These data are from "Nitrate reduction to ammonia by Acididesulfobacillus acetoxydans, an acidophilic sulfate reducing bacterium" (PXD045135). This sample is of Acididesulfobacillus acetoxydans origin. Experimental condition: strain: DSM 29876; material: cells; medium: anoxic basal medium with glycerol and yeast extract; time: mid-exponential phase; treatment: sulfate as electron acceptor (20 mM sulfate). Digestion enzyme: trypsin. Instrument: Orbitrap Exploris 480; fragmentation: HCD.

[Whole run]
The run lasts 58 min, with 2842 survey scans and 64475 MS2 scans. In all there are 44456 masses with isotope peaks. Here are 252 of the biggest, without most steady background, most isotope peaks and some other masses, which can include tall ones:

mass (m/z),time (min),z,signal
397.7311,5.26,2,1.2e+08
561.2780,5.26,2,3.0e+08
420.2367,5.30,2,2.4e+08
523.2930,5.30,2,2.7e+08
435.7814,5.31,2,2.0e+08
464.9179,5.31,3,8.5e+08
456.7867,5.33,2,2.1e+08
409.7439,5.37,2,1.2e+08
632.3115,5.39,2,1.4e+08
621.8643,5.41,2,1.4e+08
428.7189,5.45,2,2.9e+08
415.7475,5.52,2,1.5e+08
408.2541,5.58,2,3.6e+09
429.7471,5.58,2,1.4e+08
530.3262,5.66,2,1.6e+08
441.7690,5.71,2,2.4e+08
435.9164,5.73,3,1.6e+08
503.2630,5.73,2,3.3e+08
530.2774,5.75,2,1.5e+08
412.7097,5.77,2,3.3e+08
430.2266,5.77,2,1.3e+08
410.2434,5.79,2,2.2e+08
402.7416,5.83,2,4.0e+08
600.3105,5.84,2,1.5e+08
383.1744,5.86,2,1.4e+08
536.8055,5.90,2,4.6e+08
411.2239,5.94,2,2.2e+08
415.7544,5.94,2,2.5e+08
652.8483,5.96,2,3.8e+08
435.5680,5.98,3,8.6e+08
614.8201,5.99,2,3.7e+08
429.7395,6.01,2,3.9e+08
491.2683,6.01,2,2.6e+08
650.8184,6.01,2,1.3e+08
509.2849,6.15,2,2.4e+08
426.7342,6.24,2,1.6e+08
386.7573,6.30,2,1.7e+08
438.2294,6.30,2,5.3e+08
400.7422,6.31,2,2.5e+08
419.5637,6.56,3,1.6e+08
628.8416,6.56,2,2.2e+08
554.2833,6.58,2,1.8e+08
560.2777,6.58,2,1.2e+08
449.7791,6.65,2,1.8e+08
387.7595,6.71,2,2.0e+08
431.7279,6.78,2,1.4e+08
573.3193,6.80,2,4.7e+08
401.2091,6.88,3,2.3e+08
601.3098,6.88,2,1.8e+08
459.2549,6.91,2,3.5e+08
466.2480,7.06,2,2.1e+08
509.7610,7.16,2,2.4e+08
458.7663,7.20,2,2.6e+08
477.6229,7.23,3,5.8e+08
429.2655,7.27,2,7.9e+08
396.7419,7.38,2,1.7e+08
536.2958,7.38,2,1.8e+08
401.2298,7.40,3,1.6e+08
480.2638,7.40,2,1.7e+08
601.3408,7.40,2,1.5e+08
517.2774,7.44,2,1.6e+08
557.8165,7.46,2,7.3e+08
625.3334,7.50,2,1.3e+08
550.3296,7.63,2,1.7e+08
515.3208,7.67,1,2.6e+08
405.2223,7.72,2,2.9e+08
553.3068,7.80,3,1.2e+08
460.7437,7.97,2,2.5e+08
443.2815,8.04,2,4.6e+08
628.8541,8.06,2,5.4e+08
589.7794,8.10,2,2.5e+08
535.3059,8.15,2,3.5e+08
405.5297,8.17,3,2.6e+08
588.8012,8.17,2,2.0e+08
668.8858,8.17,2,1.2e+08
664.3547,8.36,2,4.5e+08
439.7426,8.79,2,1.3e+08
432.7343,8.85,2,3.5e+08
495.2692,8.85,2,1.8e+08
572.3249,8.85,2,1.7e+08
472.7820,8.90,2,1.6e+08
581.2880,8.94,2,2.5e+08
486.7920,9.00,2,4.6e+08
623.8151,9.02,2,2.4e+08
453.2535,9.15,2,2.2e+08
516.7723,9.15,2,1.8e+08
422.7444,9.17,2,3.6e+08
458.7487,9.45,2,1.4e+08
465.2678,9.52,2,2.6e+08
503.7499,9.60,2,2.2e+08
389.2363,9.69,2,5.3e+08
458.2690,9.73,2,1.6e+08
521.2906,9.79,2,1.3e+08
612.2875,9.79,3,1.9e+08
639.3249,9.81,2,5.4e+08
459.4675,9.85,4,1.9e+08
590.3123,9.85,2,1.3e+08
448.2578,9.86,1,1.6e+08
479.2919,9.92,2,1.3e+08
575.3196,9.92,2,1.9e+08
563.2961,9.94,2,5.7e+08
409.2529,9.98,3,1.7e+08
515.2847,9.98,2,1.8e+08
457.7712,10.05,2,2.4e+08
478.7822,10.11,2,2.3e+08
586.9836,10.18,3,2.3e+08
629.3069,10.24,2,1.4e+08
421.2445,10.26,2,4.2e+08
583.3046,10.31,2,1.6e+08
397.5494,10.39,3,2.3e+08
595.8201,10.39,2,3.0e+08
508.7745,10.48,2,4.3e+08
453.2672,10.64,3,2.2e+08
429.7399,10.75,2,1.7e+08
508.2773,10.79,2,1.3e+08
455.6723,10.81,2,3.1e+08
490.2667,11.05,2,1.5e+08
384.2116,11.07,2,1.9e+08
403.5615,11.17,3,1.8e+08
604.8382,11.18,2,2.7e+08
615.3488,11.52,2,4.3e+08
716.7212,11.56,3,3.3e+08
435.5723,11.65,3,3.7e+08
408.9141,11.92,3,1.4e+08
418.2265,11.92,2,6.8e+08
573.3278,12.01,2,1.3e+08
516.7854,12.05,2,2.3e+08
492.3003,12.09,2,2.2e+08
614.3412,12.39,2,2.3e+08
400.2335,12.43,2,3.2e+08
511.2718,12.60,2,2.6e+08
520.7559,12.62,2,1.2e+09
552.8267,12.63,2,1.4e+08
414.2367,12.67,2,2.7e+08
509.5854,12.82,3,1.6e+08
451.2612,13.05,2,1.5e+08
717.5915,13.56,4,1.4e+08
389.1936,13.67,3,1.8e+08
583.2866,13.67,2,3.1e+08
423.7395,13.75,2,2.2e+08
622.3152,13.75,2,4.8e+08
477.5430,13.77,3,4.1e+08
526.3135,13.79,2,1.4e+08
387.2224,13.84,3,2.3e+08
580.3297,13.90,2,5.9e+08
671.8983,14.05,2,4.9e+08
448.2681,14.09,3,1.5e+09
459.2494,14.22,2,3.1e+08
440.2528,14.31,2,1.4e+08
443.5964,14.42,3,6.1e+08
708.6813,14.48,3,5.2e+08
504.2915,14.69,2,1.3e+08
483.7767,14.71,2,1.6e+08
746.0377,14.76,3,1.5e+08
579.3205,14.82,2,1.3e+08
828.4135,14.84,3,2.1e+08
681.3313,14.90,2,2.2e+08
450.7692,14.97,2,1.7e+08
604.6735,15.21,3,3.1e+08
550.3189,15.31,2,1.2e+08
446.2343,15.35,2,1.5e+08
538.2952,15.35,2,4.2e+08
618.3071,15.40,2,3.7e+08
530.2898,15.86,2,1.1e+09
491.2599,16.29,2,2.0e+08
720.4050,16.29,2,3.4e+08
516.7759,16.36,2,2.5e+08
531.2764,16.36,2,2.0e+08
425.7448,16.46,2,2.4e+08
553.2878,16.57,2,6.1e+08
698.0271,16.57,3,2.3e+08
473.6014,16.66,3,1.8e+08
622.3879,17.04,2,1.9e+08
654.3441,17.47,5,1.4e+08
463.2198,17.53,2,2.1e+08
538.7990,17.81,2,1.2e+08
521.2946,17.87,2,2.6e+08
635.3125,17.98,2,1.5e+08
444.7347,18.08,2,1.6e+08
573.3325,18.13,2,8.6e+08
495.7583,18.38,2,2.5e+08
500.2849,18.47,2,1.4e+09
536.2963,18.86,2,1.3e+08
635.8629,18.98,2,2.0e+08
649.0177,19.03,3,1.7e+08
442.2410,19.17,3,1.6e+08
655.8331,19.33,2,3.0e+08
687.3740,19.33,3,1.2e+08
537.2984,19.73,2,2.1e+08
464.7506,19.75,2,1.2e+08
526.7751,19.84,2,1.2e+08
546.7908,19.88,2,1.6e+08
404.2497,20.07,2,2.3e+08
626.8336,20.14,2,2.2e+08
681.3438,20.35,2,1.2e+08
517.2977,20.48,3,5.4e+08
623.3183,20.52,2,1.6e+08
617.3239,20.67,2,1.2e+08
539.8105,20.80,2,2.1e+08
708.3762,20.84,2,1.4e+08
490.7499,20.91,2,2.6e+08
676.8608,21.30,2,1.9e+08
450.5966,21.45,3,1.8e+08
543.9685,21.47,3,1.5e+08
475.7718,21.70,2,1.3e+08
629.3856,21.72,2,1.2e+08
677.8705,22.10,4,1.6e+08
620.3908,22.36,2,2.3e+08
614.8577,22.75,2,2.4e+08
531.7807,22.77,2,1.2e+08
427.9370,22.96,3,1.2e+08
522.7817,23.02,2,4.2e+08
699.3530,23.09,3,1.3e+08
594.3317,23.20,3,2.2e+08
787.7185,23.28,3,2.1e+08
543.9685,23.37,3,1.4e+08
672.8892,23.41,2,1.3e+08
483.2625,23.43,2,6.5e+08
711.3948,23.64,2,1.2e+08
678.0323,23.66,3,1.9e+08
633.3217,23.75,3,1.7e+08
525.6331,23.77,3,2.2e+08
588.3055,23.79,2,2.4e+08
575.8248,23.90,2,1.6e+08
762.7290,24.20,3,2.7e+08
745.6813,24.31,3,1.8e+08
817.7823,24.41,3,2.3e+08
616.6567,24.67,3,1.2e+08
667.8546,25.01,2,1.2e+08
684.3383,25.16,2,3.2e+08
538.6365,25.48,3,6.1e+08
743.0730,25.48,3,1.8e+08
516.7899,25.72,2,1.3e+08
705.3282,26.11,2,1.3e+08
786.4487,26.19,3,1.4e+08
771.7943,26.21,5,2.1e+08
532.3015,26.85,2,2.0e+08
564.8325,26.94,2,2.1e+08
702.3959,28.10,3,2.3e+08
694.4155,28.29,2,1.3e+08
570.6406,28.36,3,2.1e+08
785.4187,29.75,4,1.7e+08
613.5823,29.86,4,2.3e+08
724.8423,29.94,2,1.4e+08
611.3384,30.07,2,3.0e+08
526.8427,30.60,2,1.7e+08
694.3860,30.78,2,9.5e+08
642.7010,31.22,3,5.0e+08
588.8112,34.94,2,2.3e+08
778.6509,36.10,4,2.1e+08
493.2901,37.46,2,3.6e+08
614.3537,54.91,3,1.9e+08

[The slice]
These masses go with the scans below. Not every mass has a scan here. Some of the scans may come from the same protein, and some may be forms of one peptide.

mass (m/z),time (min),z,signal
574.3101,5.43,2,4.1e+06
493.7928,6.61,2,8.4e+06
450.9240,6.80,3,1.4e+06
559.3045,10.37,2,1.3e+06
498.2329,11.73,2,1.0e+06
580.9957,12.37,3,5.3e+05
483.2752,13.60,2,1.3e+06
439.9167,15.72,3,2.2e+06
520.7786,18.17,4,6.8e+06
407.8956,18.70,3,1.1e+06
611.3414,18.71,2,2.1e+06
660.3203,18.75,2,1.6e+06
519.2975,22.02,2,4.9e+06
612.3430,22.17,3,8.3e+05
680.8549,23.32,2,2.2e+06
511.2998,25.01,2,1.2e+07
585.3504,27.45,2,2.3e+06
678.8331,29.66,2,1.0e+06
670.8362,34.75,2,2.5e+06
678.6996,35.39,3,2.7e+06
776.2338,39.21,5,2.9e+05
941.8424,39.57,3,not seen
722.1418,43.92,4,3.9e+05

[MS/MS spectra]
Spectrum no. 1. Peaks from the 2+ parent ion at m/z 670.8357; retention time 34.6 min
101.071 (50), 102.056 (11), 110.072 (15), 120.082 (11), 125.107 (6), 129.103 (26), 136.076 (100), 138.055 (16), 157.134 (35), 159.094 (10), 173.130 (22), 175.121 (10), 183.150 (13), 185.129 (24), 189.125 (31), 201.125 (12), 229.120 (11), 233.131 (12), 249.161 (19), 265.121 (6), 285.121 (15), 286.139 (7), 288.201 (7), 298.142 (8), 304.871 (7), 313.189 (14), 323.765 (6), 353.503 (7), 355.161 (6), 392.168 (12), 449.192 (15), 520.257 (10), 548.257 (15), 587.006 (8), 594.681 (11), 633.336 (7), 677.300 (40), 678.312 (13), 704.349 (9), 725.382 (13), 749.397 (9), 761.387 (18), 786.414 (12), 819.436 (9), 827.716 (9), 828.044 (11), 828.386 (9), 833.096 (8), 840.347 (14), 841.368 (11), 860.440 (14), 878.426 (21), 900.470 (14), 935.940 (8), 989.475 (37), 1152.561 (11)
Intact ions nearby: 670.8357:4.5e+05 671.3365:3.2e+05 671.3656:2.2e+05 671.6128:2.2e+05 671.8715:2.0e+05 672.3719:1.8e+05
Putative IDs: {"ALQPYMGVEYIG": "firm"}
Source protein: Serine--tRNA ligase (serS, A0A8S0W1T1)
Peak assignments: 136.08 (immonium Y), 101.07 (immonium Q), 677.30 (int PYMGVE), 989.48 (b9), 157.13 (a2), 189.13 (y2), 185.13 (b2), 449.19 (int PYMG), 548.26 (int PYMGV), 313.19 (b3), 860.44 (b8), 392.17 (int PYM), 102.06 (immonium E), 704.35 (b6)

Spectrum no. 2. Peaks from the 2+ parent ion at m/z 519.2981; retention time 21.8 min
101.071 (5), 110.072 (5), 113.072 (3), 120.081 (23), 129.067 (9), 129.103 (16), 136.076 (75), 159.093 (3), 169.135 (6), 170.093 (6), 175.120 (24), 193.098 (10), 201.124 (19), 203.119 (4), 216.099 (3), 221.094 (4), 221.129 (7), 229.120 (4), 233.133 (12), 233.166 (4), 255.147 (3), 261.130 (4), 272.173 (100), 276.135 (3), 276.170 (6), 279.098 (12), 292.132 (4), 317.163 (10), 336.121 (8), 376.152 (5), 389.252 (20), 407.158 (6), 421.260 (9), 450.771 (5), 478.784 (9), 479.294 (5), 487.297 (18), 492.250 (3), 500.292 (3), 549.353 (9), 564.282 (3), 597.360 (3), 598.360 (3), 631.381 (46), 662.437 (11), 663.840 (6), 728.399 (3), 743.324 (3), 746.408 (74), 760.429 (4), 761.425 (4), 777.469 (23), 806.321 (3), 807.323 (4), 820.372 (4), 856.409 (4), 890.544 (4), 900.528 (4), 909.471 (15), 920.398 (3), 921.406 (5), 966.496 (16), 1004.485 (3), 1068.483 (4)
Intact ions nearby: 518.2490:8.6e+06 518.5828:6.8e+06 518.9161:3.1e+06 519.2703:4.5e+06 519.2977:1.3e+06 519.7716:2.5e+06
Putative IDs: {"M(ox)LDLKFVR": "firm"}
Source protein: Serine--tRNA ligase (serS, A0A8S0W1T1)
Peak assignments: 175.12 (y1), 120.08 (immonium F), 777.47 (y6), 487.30 (p-CH4SO²⁺), 233.13 (a2), 662.44 (y5), 549.35 (y4), 421.26 (y3), 376.15 (b3), 890.54 (y7), 261.13 (b2), 760.43 (y6-NH3)
Likely co-fragmented peptide: AGYDLELTR, 2+, precursor 519.27. Ions: 129.07 (b2), 276.17 (y2), 292.13 (b3), 389.25 (y3), 407.16 (b4), 631.38 (y5), 746.41 (y6), 909.47 (y7), 966.50 (y8)

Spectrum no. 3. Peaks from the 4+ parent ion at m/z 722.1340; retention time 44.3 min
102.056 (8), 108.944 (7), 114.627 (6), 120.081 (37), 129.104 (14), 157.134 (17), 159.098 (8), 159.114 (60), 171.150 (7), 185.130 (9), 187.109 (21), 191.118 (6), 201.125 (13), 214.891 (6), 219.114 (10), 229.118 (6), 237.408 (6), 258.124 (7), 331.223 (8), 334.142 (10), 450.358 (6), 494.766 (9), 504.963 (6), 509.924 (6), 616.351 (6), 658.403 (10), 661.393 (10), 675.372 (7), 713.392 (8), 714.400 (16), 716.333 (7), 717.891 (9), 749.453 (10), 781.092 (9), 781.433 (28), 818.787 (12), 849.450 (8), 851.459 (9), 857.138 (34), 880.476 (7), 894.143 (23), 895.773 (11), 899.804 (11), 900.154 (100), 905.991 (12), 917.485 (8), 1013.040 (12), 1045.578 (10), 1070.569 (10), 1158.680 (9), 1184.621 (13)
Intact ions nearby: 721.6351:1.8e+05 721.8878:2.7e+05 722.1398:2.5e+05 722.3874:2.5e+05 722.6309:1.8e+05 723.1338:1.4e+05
Putative IDs: {"FADIADIDTLITDNRTPLHFLEQAR": "good"}
Source protein: DeoR-type HTH domain protein (DEACI_1560, A0A8S0XWA7)
Peak assignments: 120.08 (immonium F), 1184.62 (y20²⁺), 905.99 (y15²⁺), 1013.04 (y17²⁺), 1070.57 (y18²⁺), 219.11 (b2), 334.14 (b3), 851.46 (y22³⁺), 102.06 (immonium E), 849.45 (y14²⁺), 675.37 (y11-H2O²⁺), 616.35 (y5), 191.12 (a2)

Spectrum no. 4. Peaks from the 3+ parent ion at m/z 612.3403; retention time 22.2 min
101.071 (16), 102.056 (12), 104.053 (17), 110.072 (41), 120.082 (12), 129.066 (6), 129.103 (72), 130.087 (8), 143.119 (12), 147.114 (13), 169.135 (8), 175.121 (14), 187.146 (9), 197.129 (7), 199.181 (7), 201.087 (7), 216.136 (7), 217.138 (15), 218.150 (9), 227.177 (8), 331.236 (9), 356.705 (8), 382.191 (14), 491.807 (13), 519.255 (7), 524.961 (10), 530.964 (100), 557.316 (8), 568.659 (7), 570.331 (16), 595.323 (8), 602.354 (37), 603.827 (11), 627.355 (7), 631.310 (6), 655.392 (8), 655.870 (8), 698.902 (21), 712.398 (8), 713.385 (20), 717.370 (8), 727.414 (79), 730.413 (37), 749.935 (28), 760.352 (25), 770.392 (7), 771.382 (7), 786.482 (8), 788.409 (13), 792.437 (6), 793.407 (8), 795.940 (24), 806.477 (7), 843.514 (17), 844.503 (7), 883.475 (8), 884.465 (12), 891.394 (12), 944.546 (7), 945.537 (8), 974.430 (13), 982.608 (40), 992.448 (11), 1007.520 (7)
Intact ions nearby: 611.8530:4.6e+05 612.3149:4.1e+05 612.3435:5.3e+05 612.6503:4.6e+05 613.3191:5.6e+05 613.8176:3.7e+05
Putative IDs: {"MLHGSAVPVEAVLARER": "good"}
Source protein: Alanine-tRNA ligase (DEACI_2567, A0A8S0Y3H2)
Peak assignments: 530.96 (y15³⁺), 727.41 (y14²⁺), 110.07 (immonium H), 795.94 (y15²⁺), 698.90 (y13²⁺), 104.05 (immonium M), 570.33 (y10²⁺), 217.14 (a2), 382.19 (b3), 175.12 (y1), 102.06 (immonium E), 793.41 (b8), 655.39 (y12²⁺), 627.36 (y5-NH3), 568.66 (y16³⁺)
Likely co-fragmented peptide: SKQSEAEMTLQAAELAK, 3+, precursor 612.32. Ions: 147.11 (y1), 216.14 (b2), 218.15 (y2), 331.24 (y3), 602.35 (y6), 631.31 (b6), 730.41 (y7), 760.35 (b7), 891.39 (b8), 944.55 (y9)

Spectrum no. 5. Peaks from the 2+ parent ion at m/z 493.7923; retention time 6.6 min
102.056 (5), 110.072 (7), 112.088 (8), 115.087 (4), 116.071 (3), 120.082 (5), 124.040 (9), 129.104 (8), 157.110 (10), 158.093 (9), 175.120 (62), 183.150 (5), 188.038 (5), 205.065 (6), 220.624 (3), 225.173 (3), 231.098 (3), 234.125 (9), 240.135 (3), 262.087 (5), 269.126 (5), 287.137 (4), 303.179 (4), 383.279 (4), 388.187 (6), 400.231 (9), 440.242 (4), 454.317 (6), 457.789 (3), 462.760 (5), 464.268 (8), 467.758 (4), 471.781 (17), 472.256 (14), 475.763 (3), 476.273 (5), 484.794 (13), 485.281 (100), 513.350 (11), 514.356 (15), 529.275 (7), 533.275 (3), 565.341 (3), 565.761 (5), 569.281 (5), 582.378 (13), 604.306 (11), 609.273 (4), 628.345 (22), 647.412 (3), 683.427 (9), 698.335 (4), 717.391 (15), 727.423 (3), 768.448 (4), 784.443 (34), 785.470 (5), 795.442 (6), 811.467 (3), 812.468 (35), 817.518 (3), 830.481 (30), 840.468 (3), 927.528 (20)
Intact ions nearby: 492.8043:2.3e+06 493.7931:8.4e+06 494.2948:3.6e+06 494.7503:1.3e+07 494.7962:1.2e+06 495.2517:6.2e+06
Putative IDs: {"RLLAQTER": "firm"}
Source protein: Alanine-tRNA ligase (DEACI_2567, A0A8S0Y3H2)
Peak assignments: 485.28 (p-NH3²⁺), 175.12 (y1), 812.47 (b7), 830.48 (y7), 717.39 (y6), 484.79 (p-H2O²⁺), 582.38 (b5), 604.31 (y5), 157.11 (y1-H2O), 683.43 (b6), 158.09 (y1-NH3), 112.09 (immonium R-NH3), 454.32 (b4), 795.44 (b7-NH3), 388.19 (y3-NH3), 102.06 (immonium E), 383.28 (b3), 287.14 (y2-NH3), 565.34 (b5-NH3), 533.28 (y4), 231.10 (int TE)
Likely co-fragmented peptide: GM(ox)GVVEPQR, 2+, precursor 494.75. Ions: 205.07 (b2), 262.09 (b3), 303.18 (y2), 400.23 (y3), 529.28 (y4), 628.35 (y5)

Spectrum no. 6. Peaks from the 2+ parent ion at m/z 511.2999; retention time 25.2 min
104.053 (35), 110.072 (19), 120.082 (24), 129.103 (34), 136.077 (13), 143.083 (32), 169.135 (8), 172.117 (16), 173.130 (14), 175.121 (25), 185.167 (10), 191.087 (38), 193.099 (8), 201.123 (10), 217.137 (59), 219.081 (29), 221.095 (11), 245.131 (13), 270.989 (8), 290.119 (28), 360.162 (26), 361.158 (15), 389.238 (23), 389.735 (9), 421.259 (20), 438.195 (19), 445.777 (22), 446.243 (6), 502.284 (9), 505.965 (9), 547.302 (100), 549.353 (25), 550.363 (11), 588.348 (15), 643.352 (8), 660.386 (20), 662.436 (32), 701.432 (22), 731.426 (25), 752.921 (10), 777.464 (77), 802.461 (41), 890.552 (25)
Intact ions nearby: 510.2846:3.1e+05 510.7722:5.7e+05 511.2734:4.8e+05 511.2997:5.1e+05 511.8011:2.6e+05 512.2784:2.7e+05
Relative to scan 2, the neutral mass is about 16.00 Da lighter. Recurring here: that scan's y1, y3, y4, y5, y6 and y7. Moved by the same mass: that scan's b2 to 245.13, b3 to 360.16.
Putative IDs: {"MLDLKFVR": "firm"}
Source protein: Serine--tRNA ligase (serS, A0A8S0W1T1)
Peak assignments: 777.46 (y6), 217.14 (a2), 104.05 (immonium M), 662.44 (y5), 360.16 (b3), 549.35 (y4), 890.55 (y7), 175.12 (y1), 120.08 (immonium F), 389.24 (y6²⁺), 445.78 (y7²⁺), 421.26 (y3), 245.13 (b2), 502.28 (p-H2O²⁺)

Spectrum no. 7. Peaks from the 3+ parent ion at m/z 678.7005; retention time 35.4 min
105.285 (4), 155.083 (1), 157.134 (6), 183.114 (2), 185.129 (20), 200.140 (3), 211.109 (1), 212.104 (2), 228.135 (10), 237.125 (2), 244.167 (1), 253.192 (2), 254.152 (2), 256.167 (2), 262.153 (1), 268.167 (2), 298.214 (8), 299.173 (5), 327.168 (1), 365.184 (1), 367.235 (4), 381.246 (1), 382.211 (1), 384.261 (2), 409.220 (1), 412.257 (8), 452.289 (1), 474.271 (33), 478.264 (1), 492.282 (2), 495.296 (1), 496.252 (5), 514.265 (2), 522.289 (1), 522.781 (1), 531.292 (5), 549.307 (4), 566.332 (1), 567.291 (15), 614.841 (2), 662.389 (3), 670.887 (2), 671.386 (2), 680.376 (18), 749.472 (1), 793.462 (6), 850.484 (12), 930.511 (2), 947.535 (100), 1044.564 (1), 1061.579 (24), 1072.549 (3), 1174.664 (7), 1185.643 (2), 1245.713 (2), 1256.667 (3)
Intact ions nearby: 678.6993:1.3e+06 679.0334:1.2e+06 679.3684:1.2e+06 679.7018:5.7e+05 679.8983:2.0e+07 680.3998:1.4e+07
Putative IDs: {"AAIVGEMGELENAAAILHPK": "tentative"}
Source protein: Amino acid synthesis, putative (DEACI_1469, A0A8S0XB63), if the peptide is right
Peak assignments: 412.26 (b5), 384.26 (a5), 256.17 (b3), 244.17 (y2), 749.47 (y7)

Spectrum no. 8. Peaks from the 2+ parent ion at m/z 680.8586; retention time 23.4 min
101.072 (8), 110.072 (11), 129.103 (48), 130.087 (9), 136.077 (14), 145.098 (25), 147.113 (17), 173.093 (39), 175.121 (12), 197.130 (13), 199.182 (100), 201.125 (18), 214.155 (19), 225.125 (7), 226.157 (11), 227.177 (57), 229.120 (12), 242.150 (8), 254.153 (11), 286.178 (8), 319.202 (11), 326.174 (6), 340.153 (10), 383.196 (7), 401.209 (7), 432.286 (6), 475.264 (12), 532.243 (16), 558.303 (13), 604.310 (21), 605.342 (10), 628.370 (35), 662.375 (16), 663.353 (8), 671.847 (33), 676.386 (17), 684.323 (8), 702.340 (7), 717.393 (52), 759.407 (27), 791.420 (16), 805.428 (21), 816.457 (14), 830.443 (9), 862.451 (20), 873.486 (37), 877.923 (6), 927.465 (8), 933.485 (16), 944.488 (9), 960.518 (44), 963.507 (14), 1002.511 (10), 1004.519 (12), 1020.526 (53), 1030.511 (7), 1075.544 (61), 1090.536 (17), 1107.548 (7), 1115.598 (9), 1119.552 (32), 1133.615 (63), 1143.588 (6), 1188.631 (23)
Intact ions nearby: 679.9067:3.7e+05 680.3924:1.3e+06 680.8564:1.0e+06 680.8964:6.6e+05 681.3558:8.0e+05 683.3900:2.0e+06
Putative IDs: {"TALDSGVLENVSR": "firm"}
Source protein: Alanine-tRNA ligase (DEACI_2567, A0A8S0Y3H2)
Peak assignments: 1075.54 (y10), 717.39 (y6), 960.52 (y9), 173.09 (b2), 873.49 (y8), 145.10 (a2), 1188.63 (y11), 604.31 (y5), 816.46 (y7), 175.12 (y1), 475.26 (y4), 286.18 (b3), 383.20 (b4-H2O), 401.21 (b4)
Likely co-fragmented peptide: IILGTAETEIATK, 2+, precursor 680.39. Ions: 147.11 (y1), 227.18 (b2), 319.20 (y3), 432.29 (y4), 662.38 (y6), 791.42 (y7), 963.51 (y9), 1020.53 (y10), 1133.62 (y11)

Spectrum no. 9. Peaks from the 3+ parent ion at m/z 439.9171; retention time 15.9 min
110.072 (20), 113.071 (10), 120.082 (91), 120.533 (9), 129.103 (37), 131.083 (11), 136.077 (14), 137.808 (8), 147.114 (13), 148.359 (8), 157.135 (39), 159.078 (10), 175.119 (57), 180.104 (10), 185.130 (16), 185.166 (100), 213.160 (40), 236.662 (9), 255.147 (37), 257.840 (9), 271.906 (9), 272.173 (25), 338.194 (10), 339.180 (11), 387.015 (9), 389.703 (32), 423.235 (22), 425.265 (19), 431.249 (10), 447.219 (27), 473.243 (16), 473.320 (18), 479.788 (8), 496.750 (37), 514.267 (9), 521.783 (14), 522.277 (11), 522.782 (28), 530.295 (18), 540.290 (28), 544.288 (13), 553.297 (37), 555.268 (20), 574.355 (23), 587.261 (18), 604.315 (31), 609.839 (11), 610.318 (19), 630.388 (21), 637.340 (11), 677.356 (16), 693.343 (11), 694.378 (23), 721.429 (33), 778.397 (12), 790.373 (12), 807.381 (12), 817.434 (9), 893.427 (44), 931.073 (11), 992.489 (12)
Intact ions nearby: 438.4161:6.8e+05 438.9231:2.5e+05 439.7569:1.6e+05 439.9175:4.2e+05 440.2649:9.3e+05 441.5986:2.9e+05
Putative IDs: {"VILVDTHDLHR": "firm"}
Source protein: Alanine-tRNA ligase (DEACI_2567, A0A8S0Y3H2)
Peak assignments: 185.17 (a2), 175.12 (y1), 893.43 (y7), 213.16 (b2), 553.30 (y9²⁺), 496.75 (y8²⁺), 389.70 (y6²⁺), 540.29 (y4), 447.22 (y7²⁺), 110.07 (immonium H), 425.27 (y3), 677.36 (y5), 544.29 (y9-H2O²⁺), 778.40 (y6), 992.49 (y8), 609.84 (y10²⁺), 339.18 (y5²⁺), 522.28 (y4-H2O)

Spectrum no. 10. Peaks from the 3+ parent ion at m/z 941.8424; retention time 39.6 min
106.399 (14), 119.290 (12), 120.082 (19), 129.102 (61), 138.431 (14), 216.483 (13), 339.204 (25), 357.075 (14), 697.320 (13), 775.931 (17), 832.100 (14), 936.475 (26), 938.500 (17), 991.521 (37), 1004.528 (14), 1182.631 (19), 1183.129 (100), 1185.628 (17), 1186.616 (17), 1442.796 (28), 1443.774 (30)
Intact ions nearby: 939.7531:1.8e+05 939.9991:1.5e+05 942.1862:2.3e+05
Putative IDs: not identified

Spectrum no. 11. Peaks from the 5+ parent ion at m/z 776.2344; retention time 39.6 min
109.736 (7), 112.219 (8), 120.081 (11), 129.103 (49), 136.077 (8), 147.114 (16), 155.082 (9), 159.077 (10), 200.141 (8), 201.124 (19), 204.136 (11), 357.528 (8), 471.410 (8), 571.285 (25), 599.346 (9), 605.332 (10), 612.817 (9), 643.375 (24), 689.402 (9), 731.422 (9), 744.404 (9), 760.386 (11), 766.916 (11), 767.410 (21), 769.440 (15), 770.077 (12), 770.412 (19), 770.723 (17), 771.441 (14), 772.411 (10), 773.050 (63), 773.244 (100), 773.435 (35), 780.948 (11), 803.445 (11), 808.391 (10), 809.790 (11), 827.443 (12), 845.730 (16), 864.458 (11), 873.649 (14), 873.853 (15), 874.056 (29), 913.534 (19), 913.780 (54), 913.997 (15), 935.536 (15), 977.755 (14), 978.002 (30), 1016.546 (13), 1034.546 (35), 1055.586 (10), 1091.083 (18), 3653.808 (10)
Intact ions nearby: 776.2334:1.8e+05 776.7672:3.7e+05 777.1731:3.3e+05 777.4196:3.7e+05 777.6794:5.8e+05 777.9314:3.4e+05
Putative IDs: no peptide assigned

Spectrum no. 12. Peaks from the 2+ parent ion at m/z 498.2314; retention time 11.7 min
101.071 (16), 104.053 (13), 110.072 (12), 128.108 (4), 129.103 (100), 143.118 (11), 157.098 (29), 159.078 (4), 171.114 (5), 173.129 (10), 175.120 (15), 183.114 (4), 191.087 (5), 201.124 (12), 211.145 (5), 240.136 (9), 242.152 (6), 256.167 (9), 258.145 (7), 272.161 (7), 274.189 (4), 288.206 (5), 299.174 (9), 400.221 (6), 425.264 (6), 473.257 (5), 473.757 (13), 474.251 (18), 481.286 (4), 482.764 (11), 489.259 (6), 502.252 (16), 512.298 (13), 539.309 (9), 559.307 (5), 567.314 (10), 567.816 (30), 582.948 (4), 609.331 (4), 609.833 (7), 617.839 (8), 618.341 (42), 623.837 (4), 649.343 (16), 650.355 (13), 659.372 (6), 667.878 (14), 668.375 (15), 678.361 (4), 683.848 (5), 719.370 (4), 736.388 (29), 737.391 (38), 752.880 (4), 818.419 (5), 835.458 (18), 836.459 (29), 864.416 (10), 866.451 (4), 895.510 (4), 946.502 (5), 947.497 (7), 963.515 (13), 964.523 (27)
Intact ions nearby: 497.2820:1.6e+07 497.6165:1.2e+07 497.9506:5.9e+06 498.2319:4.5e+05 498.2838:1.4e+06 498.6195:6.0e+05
Putative IDs: {"MSQFPEEK": "good"}
Source protein: DeoR-type HTH domain protein (DEACI_1560, A0A8S0XWA7)
Peak assignments: 129.10 (y1-H2O), 101.07 (immonium Q), 502.25 (y4), 104.05 (immonium M), 864.42 (y7), 258.15 (y2-H2O), 191.09 (a2)
Likely co-fragmented peptide: GVVTGIQVSHSHIR, 3+, precursor 497.28. Ions: 157.10 (b2), 175.12 (y1), 256.17 (b3), 288.21 (y2), 425.26 (y3), 736.39 (y6), 835.46 (y7), 963.52 (y8)

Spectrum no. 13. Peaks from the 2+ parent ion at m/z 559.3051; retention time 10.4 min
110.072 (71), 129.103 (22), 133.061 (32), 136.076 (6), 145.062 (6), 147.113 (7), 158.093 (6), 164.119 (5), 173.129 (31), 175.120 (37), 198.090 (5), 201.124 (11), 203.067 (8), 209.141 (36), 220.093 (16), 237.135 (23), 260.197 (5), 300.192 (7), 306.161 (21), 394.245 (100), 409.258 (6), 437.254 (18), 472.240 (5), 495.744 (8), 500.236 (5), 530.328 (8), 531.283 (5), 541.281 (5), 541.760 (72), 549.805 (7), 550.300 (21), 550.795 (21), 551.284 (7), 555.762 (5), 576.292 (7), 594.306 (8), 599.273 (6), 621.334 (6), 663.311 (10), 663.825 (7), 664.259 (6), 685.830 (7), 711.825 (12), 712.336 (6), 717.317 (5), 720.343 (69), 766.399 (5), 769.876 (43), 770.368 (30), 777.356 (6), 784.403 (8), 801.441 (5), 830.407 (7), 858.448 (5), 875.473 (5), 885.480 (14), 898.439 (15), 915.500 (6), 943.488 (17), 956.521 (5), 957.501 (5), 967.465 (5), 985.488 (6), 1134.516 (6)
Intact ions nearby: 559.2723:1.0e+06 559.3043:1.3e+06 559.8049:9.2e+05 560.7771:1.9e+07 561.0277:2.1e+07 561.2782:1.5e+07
Putative IDs: {"GSADTRELLR": "good"}
Source protein: Alanine-tRNA ligase (DEACI_2567, A0A8S0Y3H2)
Peak assignments: 394.25 (y6²⁺), 175.12 (y1), 550.80 (p-NH3²⁺), 550.30 (p-H2O²⁺), 943.49 (b9), 885.48 (y7-NH3), 530.33 (y4), 830.41 (b8), 158.09 (y1-NH3), 145.06 (b2), 956.52 (y8-NH3), 198.09 (b3-H2O), 717.32 (b7), 472.24 (b9²⁺)

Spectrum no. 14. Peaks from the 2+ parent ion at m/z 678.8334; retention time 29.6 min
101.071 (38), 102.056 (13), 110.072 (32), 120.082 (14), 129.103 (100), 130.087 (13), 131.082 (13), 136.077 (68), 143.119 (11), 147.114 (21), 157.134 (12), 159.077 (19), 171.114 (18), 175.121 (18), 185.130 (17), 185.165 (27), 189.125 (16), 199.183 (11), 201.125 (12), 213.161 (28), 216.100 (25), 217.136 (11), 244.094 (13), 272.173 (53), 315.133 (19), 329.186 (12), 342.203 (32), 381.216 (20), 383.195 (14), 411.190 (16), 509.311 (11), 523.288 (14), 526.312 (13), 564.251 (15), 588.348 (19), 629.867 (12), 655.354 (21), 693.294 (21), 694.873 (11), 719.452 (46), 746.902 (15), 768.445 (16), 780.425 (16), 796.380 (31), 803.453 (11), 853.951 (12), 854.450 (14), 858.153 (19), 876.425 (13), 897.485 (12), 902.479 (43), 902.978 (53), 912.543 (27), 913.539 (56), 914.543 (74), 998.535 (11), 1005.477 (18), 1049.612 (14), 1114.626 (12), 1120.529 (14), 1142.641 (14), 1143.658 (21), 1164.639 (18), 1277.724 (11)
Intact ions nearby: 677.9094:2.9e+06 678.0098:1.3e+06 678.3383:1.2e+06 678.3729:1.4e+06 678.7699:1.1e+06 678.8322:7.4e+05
Relative to scan 1, the neutral mass is about 16.00 Da heavier. The peaks in common include that scan's b2 and y2. Moved by the same mass: scan 1's b8 to 876.43, b9 to 1005.48.
Putative IDs: {"ALQPYM(ox)GVEYIG": "good"}
Source protein: Serine--tRNA ligase (serS, A0A8S0W1T1)
Peak assignments: 136.08 (immonium Y), 101.07 (immonium Q), 171.11 (y2-H2O), 1005.48 (b9), 185.13 (b2), 189.13 (y2), 102.06 (immonium E), 876.43 (b8), 157.13 (a2)

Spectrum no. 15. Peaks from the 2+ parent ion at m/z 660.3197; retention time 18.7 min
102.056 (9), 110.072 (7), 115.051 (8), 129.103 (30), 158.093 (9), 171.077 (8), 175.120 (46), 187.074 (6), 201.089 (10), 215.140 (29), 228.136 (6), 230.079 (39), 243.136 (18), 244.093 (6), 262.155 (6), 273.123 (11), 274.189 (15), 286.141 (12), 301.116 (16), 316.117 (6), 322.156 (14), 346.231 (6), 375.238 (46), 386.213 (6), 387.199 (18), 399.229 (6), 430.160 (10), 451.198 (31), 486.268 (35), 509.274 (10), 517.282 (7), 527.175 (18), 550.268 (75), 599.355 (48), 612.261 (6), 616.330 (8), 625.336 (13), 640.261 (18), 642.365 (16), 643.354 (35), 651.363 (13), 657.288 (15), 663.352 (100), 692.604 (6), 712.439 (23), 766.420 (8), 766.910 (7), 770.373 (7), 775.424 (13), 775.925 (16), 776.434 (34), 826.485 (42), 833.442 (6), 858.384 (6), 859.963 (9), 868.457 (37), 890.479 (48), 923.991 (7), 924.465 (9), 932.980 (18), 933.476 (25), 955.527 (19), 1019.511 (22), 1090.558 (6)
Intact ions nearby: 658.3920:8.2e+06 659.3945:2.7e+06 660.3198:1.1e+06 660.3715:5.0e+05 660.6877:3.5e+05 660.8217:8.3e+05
Putative IDs: {"GGDAENLIVEM(ox)R": "firm"}
Source protein: Serine--tRNA ligase (serS, A0A8S0W1T1)
Peak assignments: 663.35 (y5), 550.27 (y4), 599.36 (y5-CH4SO), 890.48 (y7), 175.12 (y1), 826.49 (y7-CH4SO), 230.08 (b3), 486.27 (y4-CH4SO), 776.43 (y6), 451.20 (y3), 712.44 (y6-CH4SO), 955.53 (y8-CH4SO), 640.26 (b7-NH3), 527.18 (b6-NH3), 387.20 (y3-CH4SO), 301.12 (b4), 657.29 (b7), 322.16 (y2), 273.12 (a4), 430.16 (b5), 201.09 (int AE), 158.09 (y1-NH3), 102.06 (immonium E), 115.05 (b2), 770.37 (b8), 228.14 (int NL), 244.09 (int EN), 1090.56 (y9), 316.12 (int DAE), 187.07 (int DA)

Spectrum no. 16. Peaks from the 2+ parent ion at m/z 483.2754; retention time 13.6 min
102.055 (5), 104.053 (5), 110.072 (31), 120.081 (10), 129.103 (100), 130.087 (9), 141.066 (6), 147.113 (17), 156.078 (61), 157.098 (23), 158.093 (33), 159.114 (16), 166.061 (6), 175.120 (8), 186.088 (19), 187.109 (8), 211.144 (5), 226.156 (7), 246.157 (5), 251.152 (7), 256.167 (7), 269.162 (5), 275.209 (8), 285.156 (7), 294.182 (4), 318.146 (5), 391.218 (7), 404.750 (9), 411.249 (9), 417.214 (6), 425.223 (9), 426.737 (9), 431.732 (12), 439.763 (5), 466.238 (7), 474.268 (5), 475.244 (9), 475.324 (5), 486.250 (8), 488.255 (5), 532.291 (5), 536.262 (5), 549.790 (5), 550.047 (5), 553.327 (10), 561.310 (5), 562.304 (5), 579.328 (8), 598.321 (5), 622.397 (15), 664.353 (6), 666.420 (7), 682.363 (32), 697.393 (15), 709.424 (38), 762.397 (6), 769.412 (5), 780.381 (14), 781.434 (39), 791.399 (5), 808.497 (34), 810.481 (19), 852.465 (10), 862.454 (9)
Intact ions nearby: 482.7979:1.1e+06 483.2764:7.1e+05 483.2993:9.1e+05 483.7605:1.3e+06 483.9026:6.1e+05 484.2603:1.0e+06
Putative IDs: {"SGPKIDVLH": "firm"}
Source protein: Diacylglycerol kinase (DEACI_1962, A0A8S0XCC8)
Peak assignments: 156.08 (y1), 110.07 (immonium H), 810.48 (b8), 697.39 (b7), 411.25 (y7²⁺), 251.15 (y2-H2O), 439.76 (y8²⁺), 269.16 (y2), 598.32 (b6), 474.27 (p-H2O²⁺)
Likely co-fragmented peptide: GVVSFTVKK, 2+, precursor 482.80. Ions: 147.11 (y1), 157.10 (b2), 256.17 (b3), 275.21 (y2), 475.32 (y4), 622.40 (y5), 709.42 (y6), 808.50 (y7)

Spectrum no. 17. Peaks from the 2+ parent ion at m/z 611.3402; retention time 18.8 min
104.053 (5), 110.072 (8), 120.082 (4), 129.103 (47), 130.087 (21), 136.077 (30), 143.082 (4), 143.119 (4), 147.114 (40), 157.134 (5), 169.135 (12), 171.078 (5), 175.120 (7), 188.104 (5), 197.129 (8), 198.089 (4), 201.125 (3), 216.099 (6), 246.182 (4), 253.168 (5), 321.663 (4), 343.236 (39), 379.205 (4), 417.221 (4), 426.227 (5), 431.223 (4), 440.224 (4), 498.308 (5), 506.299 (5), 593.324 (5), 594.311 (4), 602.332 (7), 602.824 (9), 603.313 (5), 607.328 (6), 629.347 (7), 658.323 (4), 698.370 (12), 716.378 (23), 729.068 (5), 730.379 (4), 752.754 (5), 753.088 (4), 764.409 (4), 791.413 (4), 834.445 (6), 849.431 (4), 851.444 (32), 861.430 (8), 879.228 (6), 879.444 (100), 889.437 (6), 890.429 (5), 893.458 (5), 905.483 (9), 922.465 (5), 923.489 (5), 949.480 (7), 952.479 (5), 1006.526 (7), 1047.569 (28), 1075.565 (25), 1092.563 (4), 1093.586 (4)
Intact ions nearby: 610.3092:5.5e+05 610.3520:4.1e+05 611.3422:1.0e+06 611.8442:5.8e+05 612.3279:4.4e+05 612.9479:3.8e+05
Putative IDs: {"IRDIMSYPVK": "firm"}
Source protein: Alanine-tRNA ligase (DEACI_2567, A0A8S0Y3H2)
Peak assignments: 879.44 (b7), 129.10 (y1-H2O), 147.11 (y1), 343.24 (y3), 851.44 (a7), 136.08 (immonium Y), 1047.57 (a9), 1075.57 (b9), 716.38 (b6), 130.09 (y1-NH3), 698.37 (b6-H2O), 169.14 (int PV-CO), 602.82 (p-NH3²⁺), 861.43 (b7-H2O), 197.13 (int PV), 629.35 (b5), 602.33 (p-H2O²⁺), 952.48 (y8), 104.05 (immonium M), 253.17 (b2-NH3), 506.30 (y4), 498.31 (b4), 440.22 (b7²⁺), 431.22 (b7-H2O²⁺), 246.18 (y2)
Likely co-fragmented peptide: NTTANIDIMTK, 2+, precursor 611.31. Ions: 216.10 (b2), 379.21 (y3), 834.45 (y7), 905.48 (y8), 1006.53 (y9)

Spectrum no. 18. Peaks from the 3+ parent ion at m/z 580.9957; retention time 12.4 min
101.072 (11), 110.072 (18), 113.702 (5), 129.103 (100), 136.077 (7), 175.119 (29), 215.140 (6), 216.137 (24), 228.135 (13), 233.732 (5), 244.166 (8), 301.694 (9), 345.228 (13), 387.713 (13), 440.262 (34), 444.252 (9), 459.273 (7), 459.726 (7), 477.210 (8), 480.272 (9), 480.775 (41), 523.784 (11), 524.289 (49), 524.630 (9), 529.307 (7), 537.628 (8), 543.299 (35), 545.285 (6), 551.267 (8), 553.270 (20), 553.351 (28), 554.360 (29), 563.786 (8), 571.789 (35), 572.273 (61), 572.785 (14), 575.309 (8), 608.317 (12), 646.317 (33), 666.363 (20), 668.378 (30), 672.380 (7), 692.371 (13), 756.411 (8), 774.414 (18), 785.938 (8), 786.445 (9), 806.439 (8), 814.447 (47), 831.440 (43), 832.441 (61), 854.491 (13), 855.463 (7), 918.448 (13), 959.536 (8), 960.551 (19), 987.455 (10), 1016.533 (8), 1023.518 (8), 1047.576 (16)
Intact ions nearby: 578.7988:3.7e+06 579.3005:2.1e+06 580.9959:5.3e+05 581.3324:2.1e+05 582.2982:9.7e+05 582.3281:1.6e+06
Putative IDs: {"IGGLQKQEIKGEDGLR": "firm"}
Source protein: Amino acid synthesis, putative (DEACI_1469, A0A8S0XB63)
Peak assignments: 572.27 (y5-NH3), 524.29 (y14³⁺), 814.45 (y15²⁺), 543.30 (y15³⁺), 646.32 (y6), 175.12 (y1), 774.41 (y7), 345.23 (y3), 228.14 (b3), 387.71 (y7²⁺), 692.37 (y12-NH3²⁺), 101.07 (immonium Q), 786.45 (y14²⁺ 13C), 444.25 (y8²⁺), 785.94 (y14²⁺), 575.31 (p-NH3³⁺), 756.41 (y7-H2O), 1016.53 (y9)

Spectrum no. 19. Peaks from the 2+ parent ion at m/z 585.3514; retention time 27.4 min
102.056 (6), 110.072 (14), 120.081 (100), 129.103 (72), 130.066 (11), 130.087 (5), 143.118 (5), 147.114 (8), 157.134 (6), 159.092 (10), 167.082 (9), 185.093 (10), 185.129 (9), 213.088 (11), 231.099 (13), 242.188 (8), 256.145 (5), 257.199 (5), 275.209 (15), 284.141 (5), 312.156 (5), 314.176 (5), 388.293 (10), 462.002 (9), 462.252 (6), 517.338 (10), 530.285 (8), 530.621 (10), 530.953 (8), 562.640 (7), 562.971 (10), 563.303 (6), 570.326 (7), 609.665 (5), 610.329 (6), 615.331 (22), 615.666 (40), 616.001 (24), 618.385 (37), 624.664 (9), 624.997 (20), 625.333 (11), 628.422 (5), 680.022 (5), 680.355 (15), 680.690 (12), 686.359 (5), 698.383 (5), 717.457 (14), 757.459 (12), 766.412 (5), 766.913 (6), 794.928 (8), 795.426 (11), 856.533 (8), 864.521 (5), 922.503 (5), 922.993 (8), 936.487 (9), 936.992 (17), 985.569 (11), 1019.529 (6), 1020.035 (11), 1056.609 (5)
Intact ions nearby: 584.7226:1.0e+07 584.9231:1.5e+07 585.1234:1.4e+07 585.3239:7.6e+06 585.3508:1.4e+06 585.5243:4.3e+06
Putative IDs: {"LAEVEQVLLR": "good"}
Source protein: Alanine-tRNA ligase (DEACI_2567, A0A8S0Y3H2)
Peak assignments: 757.46 (y6), 985.57 (y8), 185.13 (b2), 856.53 (y7), 102.06 (immonium E), 157.13 (a2), 628.42 (y5), 314.18 (b3), 1056.61 (y9)

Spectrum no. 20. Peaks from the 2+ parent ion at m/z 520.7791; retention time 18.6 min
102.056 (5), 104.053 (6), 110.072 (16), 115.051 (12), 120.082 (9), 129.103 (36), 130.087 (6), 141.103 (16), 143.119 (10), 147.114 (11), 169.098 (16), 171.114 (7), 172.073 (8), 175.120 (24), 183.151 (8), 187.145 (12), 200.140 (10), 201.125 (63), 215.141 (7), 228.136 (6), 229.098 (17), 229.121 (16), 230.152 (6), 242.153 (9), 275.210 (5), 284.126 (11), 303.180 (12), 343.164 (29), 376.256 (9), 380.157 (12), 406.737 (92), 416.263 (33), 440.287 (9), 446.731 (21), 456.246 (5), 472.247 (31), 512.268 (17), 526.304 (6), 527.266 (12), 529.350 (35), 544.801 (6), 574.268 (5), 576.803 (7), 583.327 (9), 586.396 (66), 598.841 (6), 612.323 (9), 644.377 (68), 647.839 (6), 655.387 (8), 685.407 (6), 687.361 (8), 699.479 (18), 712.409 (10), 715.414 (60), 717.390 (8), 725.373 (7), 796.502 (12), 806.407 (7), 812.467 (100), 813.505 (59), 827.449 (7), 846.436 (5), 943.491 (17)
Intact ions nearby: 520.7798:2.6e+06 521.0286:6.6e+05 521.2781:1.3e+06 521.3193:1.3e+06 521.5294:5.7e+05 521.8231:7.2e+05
Putative IDs: {"GGNPADILQR": "firm"}
Source protein: Alanine-tRNA ligase (DEACI_2567, A0A8S0Y3H2)
Peak assignments: 812.47 (y7), 406.74 (y7²⁺), 644.38 (y5), 201.13 (int DI-CO), 715.41 (y6), 529.35 (y4), 416.26 (y3), 175.12 (y1), 229.10 (b3), 512.27 (p-NH3²⁺), 229.12 (int DI), 141.10 (int PA-CO), 169.10 (int PA), 303.18 (y2), 115.05 (b2), 380.16 (b5-NH3), 284.13 (int PAD), 242.15 (int LQ), 172.07 (int GN)

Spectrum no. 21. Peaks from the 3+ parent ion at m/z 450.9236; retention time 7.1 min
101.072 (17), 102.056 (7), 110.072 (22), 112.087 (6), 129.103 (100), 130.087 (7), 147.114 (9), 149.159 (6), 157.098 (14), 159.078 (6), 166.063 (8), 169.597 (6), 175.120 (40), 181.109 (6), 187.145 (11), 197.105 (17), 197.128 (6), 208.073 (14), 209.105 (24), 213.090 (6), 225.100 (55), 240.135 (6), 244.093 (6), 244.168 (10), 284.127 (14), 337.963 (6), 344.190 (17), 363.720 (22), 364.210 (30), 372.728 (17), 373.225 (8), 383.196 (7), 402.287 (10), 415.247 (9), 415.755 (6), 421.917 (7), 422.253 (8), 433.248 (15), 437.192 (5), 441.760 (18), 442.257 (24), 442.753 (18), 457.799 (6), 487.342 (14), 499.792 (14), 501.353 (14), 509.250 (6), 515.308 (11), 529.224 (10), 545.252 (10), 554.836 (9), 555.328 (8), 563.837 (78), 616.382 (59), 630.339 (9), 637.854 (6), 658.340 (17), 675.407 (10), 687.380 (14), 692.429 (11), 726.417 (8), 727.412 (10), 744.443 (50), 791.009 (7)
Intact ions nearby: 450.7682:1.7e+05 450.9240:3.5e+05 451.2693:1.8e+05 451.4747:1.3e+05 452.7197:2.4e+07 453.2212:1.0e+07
Putative IDs: {"SHPDAVKEALRK": "firm"}
Source protein: Serine--tRNA ligase (serS, A0A8S0W1T1)
Peak assignments: 129.10 (y1-H2O), 563.84 (y10²⁺), 616.38 (y5), 225.10 (b2), 110.07 (immonium H), 197.11 (a2), 284.13 (int PDA), 487.34 (y4), 515.31 (y9²⁺), 147.11 (y1), 554.84 (y10-H2O²⁺), 555.33 (y10-NH3²⁺), 130.09 (y1-NH3), 102.06 (immonium E), 383.20 (int PDAV), 457.80 (y8²⁺), 112.09 (immonium R-NH3)

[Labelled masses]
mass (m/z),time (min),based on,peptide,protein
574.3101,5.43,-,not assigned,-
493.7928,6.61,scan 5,RLLAQTER,Alanine-tRNA ligase (A0A8S0Y3H2)
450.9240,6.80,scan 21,SHPDAVKEALRK,serS
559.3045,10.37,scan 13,GSADTRELLR,Alanine-tRNA ligase (A0A8S0Y3H2)
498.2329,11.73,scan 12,MSQFPEEK,DeoR-type HTH domain protein (A0A8S0XWA7)
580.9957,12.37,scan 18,IGGLQKQEIKGEDGLR,"Amino acid synthesis, putative (A0A8S0XB63)"
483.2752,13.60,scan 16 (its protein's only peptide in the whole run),SGPKIDVLH,Diacylglycerol kinase (A0A8S0XCC8) (rests on one peptide)
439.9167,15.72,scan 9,VILVDTHDLHR,Alanine-tRNA ligase (A0A8S0Y3H2)
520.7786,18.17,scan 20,GGNPADILQR,Alanine-tRNA ligase (A0A8S0Y3H2)
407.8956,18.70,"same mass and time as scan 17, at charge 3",IRDIMSYPVK,Alanine-tRNA ligase (A0A8S0Y3H2)
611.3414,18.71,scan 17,IRDIMSYPVK,Alanine-tRNA ligase (A0A8S0Y3H2)
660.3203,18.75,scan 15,GGDAENLIVEM(ox)R,serS
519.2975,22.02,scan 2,M(ox)LDLKFVR,serS
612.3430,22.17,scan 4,MLHGSAVPVEAVLARER,Alanine-tRNA ligase (A0A8S0Y3H2)
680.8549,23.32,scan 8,TALDSGVLENVSR,Alanine-tRNA ligase (A0A8S0Y3H2)
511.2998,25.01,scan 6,MLDLKFVR,serS
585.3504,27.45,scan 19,LAEVEQVLLR,Alanine-tRNA ligase (A0A8S0Y3H2)
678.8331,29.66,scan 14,ALQPYM(ox)GVEYIG,serS
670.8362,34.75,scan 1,ALQPYMGVEYIG,serS
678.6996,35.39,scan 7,AAIVGEMGELENAAAILHPK (uncertain),"Amino acid synthesis, putative (A0A8S0XB63), if the peptide is right"
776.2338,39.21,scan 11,not assigned,-
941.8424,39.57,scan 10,not assigned,-
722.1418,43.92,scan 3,FADIADIDTLITDNRTPLHFLEQAR,DeoR-type HTH domain protein (A0A8S0XWA7)

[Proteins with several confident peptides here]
- Scans 1, 2, 6, 14, 15 and 21: 4 peptides of Serine--tRNA ligase (serS, A0A8S0W1T1). These scans cover residues 1-20, 65-76 and 410-421 of its 421 residues.
- Scans 3 and 12: 2 peptides of DeoR-type HTH domain protein (DEACI_1560, A0A8S0XWA7). These scans cover residues 73-80 and 221-245 of its 260 residues.
- Scans 4, 5, 8, 9, 13, 17, 19 and 20: 8 peptides of Alanine-tRNA ligase (DEACI_2567, A0A8S0Y3H2). These scans cover residues 67-77, 285-294, 309-318, 326-335, 423-439, 454-463, 642-654 and 846-853 of its 859 residues.